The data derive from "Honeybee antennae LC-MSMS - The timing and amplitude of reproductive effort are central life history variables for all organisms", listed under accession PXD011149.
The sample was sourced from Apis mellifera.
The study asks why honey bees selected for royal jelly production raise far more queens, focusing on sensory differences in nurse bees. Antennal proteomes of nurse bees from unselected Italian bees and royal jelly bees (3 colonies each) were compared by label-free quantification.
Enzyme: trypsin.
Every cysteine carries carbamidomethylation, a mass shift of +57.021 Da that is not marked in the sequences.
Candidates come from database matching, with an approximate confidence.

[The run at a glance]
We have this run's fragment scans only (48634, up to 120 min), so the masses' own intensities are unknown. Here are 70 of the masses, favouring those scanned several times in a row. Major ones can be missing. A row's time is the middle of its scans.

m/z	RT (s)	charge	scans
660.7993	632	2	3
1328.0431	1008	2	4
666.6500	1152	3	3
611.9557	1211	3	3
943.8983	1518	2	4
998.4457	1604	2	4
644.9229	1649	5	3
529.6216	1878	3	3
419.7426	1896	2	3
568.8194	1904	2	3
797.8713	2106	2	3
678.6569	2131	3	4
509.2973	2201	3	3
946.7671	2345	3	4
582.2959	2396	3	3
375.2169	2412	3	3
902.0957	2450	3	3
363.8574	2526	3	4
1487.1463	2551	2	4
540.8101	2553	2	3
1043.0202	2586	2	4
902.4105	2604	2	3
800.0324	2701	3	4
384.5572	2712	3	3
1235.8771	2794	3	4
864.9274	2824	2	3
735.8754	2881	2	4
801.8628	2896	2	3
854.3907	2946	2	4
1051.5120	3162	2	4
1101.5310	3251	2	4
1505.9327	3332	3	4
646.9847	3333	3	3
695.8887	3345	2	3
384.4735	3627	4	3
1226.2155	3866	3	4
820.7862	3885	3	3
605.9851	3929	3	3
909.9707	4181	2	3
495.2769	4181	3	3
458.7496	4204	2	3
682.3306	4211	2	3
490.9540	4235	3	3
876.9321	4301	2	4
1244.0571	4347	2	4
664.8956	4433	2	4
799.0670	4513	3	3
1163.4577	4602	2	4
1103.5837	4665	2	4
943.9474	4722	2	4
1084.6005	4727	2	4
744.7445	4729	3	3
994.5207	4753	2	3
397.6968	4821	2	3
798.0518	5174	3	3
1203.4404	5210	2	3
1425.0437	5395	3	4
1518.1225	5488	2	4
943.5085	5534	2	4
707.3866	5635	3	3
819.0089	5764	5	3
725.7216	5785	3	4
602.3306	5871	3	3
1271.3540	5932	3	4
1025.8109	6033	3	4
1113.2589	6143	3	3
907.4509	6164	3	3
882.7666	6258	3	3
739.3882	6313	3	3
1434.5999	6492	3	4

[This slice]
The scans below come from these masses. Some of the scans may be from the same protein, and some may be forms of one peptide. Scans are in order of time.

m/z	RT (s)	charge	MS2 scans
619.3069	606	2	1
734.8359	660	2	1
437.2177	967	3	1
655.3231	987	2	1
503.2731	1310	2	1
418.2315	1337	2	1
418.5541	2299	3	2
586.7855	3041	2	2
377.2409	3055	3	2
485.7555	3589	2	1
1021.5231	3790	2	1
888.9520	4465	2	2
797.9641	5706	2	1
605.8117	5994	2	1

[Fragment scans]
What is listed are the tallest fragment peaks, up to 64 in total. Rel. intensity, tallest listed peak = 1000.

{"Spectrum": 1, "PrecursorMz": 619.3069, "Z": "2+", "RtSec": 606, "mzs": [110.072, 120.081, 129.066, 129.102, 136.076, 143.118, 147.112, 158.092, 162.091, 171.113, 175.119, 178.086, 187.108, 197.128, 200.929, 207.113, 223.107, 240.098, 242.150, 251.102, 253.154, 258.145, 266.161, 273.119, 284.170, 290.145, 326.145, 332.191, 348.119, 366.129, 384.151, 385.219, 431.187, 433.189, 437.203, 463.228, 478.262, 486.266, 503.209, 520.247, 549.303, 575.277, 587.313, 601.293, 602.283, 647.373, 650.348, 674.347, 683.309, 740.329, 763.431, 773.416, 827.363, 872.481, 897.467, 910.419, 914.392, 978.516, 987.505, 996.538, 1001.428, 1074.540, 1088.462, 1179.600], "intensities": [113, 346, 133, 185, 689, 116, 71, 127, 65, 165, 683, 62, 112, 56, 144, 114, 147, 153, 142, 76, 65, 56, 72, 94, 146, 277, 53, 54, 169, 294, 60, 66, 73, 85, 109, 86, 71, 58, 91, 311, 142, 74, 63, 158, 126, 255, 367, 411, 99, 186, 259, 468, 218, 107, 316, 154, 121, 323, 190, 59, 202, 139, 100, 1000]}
Putative peptide: YSDVVSTTTHK
Est. probability: 99%
Protein: Serine hydroxymethyltransferase (411796, A0A7M7GR85)
Ion assignments: imm. H (110.072), y1-H2O (129.102), imm. Y (136.076), y1 (147.112), a2 (223.107), b2 (251.102), y2-H2O (266.161), y2 (284.170), b3-H2O (348.119), b3 (366.129), y3 (385.219), y4 (486.266), y5 (587.313), y6 (674.347), y7 (773.416), y8 (872.481), y9 (987.505), y10 (1074.540)

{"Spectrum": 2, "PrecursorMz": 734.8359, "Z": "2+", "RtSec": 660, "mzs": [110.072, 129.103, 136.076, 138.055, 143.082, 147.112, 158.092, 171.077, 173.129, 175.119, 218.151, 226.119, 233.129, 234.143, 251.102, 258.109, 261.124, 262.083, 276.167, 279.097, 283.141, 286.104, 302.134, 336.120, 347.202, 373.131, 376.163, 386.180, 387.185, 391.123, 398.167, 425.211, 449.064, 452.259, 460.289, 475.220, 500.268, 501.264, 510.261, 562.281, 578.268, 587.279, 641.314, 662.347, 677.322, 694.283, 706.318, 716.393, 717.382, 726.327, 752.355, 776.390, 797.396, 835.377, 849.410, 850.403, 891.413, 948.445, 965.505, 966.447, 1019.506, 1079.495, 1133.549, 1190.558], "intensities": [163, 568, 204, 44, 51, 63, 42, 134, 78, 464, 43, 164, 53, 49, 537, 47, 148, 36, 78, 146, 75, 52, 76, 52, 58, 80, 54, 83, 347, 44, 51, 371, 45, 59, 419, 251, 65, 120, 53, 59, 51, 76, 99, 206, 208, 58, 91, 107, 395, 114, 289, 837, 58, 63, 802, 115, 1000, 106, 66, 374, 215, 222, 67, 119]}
Putative peptide: DYGNKDNSDLATR
Est. probability: 99%
Protein: Endoplasmic reticulum resident protein 29 (724341, A0A7M7LSQ8)
Ion assignments: imm. Y (136.076), y1-NH3 (158.092), y1 (175.119), a2 (251.102), y2 (276.167), b2 (279.097), b3 (336.120), y3 (347.202), int. SDLA (387.185), y4 (460.289), y9^2 (510.261), b5 (578.268), y11-NH3^2 (587.279), y6 (662.347), y12^2 (677.322), prec-NH3^2 (726.327), y7 (776.390), y8 (891.413), y9 (1019.506), y10 (1133.549), y11 (1190.558)

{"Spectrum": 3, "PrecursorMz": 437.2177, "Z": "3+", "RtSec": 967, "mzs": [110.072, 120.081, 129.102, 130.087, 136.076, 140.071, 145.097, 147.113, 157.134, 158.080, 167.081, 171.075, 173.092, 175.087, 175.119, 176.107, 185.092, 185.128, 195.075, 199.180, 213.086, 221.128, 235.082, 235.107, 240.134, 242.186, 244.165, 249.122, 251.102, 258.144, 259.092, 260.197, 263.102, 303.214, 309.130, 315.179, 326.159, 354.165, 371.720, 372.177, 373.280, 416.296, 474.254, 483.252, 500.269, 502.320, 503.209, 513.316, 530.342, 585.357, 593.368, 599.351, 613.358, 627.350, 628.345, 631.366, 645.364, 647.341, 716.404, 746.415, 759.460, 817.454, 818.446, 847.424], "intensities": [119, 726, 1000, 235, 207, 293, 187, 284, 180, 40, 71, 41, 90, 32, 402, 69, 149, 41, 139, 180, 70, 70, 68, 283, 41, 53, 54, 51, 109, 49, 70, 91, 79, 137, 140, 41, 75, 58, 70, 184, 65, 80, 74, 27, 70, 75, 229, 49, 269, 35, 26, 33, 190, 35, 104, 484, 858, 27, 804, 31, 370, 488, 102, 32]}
Putative peptide: ETDFTADNIKR
Est. probability: 99%
Protein: Endoplasmic reticulum resident protein 29 (724341, A0A7M7LSQ8)
Ion assignments: imm. F (120.081), y1 (175.119), b2-H2O (213.086), y2 (303.214), y3 (416.296), y8-NH3^2 (474.254), y4-NH3 (513.316), y4 (530.342), y5-H2O (627.350), y5-NH3 (628.345), y5 (645.364), y6 (716.404), y7 (817.454)

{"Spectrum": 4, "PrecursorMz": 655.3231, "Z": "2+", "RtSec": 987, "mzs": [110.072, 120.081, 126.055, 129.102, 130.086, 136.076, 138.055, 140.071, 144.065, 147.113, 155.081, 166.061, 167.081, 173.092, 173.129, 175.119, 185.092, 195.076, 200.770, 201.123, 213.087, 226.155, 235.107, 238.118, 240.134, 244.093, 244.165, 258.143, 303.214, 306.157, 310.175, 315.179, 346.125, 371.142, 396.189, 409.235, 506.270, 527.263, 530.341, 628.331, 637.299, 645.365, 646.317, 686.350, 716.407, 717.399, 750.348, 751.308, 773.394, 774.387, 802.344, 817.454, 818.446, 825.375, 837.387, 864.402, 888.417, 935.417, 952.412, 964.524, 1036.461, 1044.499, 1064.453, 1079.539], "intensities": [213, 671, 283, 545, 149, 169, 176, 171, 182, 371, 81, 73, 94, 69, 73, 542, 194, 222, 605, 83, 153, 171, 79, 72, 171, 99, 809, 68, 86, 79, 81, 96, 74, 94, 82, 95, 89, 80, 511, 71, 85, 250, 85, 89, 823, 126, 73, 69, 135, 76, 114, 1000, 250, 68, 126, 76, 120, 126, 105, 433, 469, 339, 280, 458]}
The same neutral mass as scan 3, at another charge and at about the same time. Shared peaks include that scan's y1, y2, y4, y5, y6 and y7.
Putative peptide: ETDFTADNIKR
Est. probability: 99%
Protein: Endoplasmic reticulum resident protein 29 (724341, A0A7M7LSQ8)
Ion assignments: imm. F (120.081), y1 (175.119), b2-H2O (213.087), y2 (303.214), b3 (346.125), y7^2 (409.235), y4 (530.341), y5 (645.365), prec-H2O^2 (646.317), y6 (716.407), y7 (817.454), y8 (964.524), y9 (1079.539)

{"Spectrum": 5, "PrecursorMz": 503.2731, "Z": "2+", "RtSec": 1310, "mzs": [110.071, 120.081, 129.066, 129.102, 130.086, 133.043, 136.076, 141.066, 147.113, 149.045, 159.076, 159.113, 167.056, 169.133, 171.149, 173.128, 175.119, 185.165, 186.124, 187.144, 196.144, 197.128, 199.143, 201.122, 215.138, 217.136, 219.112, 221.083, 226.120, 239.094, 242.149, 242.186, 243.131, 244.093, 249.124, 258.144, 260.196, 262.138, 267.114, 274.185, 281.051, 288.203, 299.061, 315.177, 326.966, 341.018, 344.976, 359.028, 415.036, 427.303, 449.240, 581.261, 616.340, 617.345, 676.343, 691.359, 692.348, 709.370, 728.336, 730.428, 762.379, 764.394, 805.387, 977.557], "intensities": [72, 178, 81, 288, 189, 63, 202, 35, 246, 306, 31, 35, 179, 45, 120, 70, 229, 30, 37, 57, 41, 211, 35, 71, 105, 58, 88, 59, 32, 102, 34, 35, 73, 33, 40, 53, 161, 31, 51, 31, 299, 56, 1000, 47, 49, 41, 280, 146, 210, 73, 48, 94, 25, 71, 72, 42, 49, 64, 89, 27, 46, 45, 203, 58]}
Putative peptide: QINQDFIK
Est. probability: 60%
Protein: Huntingtin-interacting protein 1 isoform X1 (410782, A0A7M7H5V0), if the peptide is right
Ion assignments: imm. F (120.081), y1-H2O (129.102), y1-NH3 (130.086), y1 (147.113), b2 (242.149), y2-H2O (242.186), y2 (260.196), b5-H2O (581.261), b6-H2O (728.336), y6 (764.394)

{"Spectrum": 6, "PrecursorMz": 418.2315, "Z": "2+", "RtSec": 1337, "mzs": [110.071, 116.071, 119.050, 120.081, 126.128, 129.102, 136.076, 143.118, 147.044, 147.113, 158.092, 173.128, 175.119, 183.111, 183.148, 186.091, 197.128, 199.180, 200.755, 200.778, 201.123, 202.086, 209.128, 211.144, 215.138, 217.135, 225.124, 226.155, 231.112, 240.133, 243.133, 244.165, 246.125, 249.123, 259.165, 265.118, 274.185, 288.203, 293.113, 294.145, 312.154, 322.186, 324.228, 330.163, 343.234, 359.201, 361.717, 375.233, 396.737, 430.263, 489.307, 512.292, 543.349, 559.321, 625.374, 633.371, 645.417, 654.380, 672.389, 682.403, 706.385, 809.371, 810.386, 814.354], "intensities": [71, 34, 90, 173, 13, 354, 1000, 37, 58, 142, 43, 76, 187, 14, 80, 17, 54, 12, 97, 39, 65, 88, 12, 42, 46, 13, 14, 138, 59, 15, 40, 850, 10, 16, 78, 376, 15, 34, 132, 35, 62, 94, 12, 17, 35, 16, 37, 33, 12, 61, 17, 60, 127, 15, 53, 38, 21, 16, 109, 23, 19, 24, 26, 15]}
Putative peptide: YEISVPK
Est. probability: 99%
Protein: Uncharacterized protein LOC726672 (LOC726672, A0A7M7L6A3)
Ion assignments: y1-H2O (129.102), imm. Y (136.076), y1 (147.113), int. IS-CO (173.128), int. IS-H2O (183.111), int. VP (197.128), int. IS (201.123), int. EI-CO (215.138), int. EI-H2O (225.124), y2-H2O (226.155), int. EI (243.133), y2 (244.165), a2 (265.118), b2 (293.113), int. EIS-H2O (312.154), int. EIS (330.163), y3 (343.234), y4 (430.263), y5 (543.349), y6-H2O (654.380), y6 (672.389)

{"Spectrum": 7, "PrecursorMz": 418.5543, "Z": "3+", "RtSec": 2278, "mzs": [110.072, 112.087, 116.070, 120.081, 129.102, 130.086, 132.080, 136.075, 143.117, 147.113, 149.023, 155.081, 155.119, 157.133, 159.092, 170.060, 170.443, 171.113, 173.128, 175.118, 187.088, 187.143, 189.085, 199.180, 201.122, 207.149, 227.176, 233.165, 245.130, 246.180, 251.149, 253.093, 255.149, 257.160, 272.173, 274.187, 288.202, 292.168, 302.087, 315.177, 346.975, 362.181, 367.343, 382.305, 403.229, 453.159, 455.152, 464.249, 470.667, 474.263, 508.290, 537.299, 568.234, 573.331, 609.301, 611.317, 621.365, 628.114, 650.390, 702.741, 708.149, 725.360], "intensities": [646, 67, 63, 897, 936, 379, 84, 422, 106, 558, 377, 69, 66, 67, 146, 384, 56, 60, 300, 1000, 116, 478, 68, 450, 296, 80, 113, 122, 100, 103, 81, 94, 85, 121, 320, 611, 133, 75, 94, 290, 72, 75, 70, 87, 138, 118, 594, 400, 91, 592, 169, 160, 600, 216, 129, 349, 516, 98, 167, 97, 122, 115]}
Putative peptide: DSHDLLVAEVR
Est. probability: 99%
Protein: Endoplasmic reticulum resident protein 29 (724341, A0A7M7LSQ8)
Ion assignments: imm. H (110.072), imm. R-NH3 (112.087), y1 (175.118), y2-NH3 (257.160), y2 (274.187), y3 (403.229), b4 (455.152), y4 (474.263), b5 (568.234), y5 (573.331)

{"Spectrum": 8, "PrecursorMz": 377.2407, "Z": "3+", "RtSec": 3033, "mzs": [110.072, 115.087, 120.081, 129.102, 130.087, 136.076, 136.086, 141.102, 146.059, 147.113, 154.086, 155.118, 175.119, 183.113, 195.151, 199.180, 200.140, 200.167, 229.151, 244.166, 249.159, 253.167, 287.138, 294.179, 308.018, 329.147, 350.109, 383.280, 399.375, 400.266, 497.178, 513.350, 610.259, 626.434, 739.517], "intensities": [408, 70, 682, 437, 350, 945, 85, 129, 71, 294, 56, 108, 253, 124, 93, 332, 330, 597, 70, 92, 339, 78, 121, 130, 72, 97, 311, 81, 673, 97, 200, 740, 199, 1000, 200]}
Putative peptide: NIYLLLRPK
Est. probability: 99%
Protein: Fatty acyl-CoA reductase (LOC725187, A0A7M6UQ04)
Ion assignments: y1-H2O (129.102), y1-NH3 (130.087), imm. Y (136.076), y1 (147.113), a2 (200.140), y2 (244.166), y3 (400.266), y4 (513.350), y5 (626.434), y6 (739.517)

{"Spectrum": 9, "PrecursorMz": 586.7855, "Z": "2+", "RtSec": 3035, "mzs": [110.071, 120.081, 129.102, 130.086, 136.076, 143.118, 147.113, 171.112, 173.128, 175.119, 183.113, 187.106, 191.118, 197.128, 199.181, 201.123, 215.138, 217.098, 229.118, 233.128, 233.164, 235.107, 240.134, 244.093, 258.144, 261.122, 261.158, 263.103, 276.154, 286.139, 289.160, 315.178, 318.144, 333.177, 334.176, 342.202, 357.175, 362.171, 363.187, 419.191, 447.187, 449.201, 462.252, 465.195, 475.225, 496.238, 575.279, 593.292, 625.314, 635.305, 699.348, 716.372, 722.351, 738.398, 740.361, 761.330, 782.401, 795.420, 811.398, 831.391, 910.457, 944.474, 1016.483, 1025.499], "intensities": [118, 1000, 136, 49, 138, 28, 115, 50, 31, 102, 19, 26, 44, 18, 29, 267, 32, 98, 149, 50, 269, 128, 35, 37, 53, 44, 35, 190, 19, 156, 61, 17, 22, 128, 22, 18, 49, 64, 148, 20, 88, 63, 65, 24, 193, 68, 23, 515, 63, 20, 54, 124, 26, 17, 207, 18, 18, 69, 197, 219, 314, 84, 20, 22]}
Putative peptide: FDVAFPYGEK
Est. probability: 99%
Protein: Endoplasmic reticulum resident protein 29 (724341, A0A7M7LSQ8)
Ion assignments: imm. F (120.081), y1-H2O (129.102), y1-NH3 (130.086), imm. Y (136.076), int. VA-CO (143.118), y1 (147.113), int. VA (171.112), int. PY-CO (233.128), a2 (235.107), y2-H2O (258.144), int. PY (261.122), b2 (263.103), y2 (276.154), int. DVA (286.139), int. PYG (318.144), y3 (333.177), a3 (334.176), b3 (362.171), int. PYGE (447.187), y4 (496.238), y5-H2O (575.279), y5 (593.292), y6-H2O (722.351), y6 (740.361), y7 (811.398), y8 (910.457), y9 (1025.499)
Apparently also in the isolation window: DLLDQIGEGGR [z=2] - y1 (175.119), b2 (229.118), y3 (289.160), b3 (342.202), y5 (475.225), y7 (716.372), y8 (831.391), y9 (944.474)

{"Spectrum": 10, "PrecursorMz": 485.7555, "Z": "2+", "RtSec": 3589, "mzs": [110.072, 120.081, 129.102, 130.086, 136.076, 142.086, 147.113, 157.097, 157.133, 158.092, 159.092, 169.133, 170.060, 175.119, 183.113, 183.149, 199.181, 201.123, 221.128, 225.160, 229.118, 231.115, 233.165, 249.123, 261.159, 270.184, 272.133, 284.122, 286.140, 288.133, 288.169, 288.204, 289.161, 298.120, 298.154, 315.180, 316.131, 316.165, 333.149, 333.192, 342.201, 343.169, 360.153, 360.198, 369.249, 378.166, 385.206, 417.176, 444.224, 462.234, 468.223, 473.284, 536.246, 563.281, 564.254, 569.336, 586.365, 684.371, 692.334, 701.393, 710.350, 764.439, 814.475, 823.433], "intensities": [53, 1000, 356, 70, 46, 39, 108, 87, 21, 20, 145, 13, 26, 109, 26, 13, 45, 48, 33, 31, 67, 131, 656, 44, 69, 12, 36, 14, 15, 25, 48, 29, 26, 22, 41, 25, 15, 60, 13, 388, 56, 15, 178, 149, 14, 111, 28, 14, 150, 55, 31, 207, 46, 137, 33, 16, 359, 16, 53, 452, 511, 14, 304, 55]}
Putative peptide: FIFTEWK
Est. probability: 99%
Protein: Fatty acyl-CoA reductase (LOC725187, A0A7M6UQ04)
Ion assignments: imm. F (120.081), y1-H2O (129.102), y1-NH3 (130.086), y1 (147.113), imm. W (159.092), int. FT-CO (221.128), int. FT-H2O (231.115), a2 (233.165), int. FT (249.123), b2 (261.159), int. EW-CO (288.133), int. EW-H2O (298.120), y2-H2O (315.180), int. EW (316.131), y2-NH3 (316.165), y2 (333.192), int. FTE-H2O (360.153), int. FTE (378.166), int. TEW (417.176), y3-H2O (444.224), y3 (462.234), y4 (563.281), y5-H2O (692.334), y5 (710.350), y6 (823.433)

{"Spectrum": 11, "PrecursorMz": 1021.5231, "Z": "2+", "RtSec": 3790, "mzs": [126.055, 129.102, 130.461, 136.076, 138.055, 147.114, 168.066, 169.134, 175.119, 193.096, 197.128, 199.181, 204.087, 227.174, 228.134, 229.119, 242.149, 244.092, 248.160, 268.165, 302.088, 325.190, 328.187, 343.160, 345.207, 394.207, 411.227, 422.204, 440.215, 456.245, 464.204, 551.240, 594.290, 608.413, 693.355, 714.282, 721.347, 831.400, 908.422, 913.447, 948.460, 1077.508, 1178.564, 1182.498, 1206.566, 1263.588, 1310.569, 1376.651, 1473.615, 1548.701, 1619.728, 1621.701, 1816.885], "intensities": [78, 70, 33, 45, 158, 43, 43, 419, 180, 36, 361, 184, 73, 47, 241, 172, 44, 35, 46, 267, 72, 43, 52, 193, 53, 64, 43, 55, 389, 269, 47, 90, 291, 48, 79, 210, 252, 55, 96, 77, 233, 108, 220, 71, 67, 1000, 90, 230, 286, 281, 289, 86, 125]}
Putative peptide: LIPVAGDIGEENLGLSSSDR
Est. probability: 99%
Protein: Fatty acyl-CoA reductase (LOC725187, A0A7M6UQ04)
Ion assignments: y1 (175.119), a2 (199.181), b2 (227.174), int. VAG (228.134), int. AGD (244.092), int. PVA (268.165), int. VAGD (343.160), y4 (464.204), y5 (551.240), y7 (721.347), y18^2 (908.422), y9 (948.460), y10 (1077.508), y11 (1206.566), y12 (1263.588), y13 (1376.651), y15 (1548.701), y16 (1619.728)
Apparently also in the isolation window: IDVQIYQDDQMVSQMTK [z=2] - b2 (229.119), y2 (248.160), b3 (328.187), b4 (456.245), y5 (594.290), y6 (693.355), y10 (1182.498), y11 (1310.569), y12 (1473.615)

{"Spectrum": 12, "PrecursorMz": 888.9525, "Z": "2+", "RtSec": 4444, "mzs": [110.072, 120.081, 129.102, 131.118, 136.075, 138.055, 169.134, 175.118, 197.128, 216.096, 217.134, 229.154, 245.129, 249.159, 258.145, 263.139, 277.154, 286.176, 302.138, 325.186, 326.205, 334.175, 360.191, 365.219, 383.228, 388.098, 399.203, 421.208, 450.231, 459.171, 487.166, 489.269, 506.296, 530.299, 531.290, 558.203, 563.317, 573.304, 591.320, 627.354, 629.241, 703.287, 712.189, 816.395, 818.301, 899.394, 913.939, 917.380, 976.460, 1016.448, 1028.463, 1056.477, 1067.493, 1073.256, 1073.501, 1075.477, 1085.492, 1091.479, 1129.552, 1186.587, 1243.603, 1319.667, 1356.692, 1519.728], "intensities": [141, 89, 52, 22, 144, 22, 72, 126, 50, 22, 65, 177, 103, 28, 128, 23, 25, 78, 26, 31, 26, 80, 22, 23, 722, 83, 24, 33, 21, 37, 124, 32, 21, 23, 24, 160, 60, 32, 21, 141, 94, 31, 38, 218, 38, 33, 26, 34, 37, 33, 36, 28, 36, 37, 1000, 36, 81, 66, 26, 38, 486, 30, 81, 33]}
Putative peptide: SGIYLGLPGCVEQLDR
Est. probability: 99%
Protein: Endoplasmic reticulum resident protein 29 (724341, A0A7M7LSQ8)
Ion assignments: imm. Y (136.075), y1 (175.118), b3 (258.145), int. GLPG (325.186), int. GIY (334.175), b4 (421.208), y4 (531.290), a6 (563.317), b6-H2O (573.304), b6 (591.320), y8 (976.460), y9-NH3 (1056.477), y9 (1073.501), y10 (1186.587), y11 (1243.603), y12 (1356.692), y13 (1519.728)

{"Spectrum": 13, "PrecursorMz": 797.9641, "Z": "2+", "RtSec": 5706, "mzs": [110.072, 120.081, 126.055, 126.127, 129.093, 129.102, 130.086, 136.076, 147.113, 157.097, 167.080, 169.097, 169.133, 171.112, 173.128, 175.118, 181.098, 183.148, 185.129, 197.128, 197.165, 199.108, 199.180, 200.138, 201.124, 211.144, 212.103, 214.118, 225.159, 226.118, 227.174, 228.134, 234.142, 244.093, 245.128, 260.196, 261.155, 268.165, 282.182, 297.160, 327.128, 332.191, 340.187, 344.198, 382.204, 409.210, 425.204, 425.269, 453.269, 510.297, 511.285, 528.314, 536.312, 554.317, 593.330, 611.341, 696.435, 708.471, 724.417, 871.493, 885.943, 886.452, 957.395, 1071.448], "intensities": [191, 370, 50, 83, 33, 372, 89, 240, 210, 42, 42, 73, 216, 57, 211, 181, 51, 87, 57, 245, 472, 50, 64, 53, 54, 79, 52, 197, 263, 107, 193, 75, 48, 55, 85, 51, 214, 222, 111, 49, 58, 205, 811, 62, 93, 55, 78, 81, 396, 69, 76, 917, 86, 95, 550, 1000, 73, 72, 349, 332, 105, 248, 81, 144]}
Putative peptide: no reliable match

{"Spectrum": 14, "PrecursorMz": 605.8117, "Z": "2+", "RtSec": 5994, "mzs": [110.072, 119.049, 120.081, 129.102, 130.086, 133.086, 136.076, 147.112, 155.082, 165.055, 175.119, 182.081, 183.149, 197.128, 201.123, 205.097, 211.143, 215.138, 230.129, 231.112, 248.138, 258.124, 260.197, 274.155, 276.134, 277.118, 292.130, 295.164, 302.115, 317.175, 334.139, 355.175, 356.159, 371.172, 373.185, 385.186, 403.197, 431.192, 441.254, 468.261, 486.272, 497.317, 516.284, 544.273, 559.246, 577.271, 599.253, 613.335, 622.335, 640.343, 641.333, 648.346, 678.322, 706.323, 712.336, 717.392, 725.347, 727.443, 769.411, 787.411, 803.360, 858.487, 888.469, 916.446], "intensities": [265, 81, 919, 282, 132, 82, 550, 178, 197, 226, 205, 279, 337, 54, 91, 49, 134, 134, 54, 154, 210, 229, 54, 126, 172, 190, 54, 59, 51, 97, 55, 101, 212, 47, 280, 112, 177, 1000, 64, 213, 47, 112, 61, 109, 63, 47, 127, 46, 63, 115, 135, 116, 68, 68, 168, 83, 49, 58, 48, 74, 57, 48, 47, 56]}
Putative peptide: QFPIPGFEIY
Est. probability: 99%
Protein: Serine hydroxymethyltransferase (411796, A0A7M7GR85)
Ion assignments: imm. F (120.081), imm. Y (136.076), y1 (182.081), a2 (248.138), b2-H2O (258.124), b2 (276.134), y2 (295.164), int. GFE (334.139), b3-H2O (355.175), b3-NH3 (356.159), b3 (373.185), int. PGFE (431.192), b4-H2O (468.261), b4 (486.272), int. PGFEI (544.273), b6-H2O (622.335), b6 (640.343), y6 (725.347), b7 (787.411), b8 (916.446)

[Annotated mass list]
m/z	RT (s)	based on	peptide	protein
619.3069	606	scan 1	YSDVVSTTTHK	Serine hydroxymethyltransferase (A0A7M7GR85)
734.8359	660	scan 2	DYGNKDNSDLATR	Endoplasmic reticulum resident protein 29 (A0A7M7LSQ8)
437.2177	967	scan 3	ETDFTADNIKR	Endoplasmic reticulum resident protein 29 (A0A7M7LSQ8)
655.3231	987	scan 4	ETDFTADNIKR	Endoplasmic reticulum resident protein 29 (A0A7M7LSQ8)
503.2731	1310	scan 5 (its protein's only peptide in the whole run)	QINQDFIK (uncertain)	Huntingtin-interacting protein 1 isoform X1 (A0A7M7H5V0), if the peptide is right (rests on one peptide)
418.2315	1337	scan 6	YEISVPK	Uncharacterized protein LOC726672 (A0A7M7L6A3)
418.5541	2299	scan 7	DSHDLLVAEVR	Endoplasmic reticulum resident protein 29 (A0A7M7LSQ8)
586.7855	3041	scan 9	FDVAFPYGEK	Endoplasmic reticulum resident protein 29 (A0A7M7LSQ8)
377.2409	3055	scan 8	NIYLLLRPK	Fatty acyl-CoA reductase (A0A7M6UQ04)
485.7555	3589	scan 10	FIFTEWK	Fatty acyl-CoA reductase (A0A7M6UQ04)
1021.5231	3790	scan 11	LIPVAGDIGEENLGLSSSDR	Fatty acyl-CoA reductase (A0A7M6UQ04)
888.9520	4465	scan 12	SGIYLGLPGCVEQLDR	Endoplasmic reticulum resident protein 29 (A0A7M7LSQ8)
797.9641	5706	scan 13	unknown	-
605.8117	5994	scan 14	QFPIPGFEIY	Serine hydroxymethyltransferase (A0A7M7GR85)

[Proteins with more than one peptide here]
- Scans 1 and 14: 2 peptides of Serine hydroxymethyltransferase (411796, A0A7M7GR85). These scans cover residues 310-320 and 535-544 of its 544 residues.
- Scans 2, 3, 4, 7, 9 and 12: 5 peptides of Endoplasmic reticulum resident protein 29 (724341, A0A7M7LSQ8). These scans cover residues 44-53, 66-76, 79-91, 120-130 and 136-151 of its 243 residues.
- Scans 8, 10 and 11: 3 peptides of Fatty acyl-CoA reductase (LOC725187, A0A7M6UQ04). These scans cover residues 40-48, 81-100 and 394-400 of its 507 residues.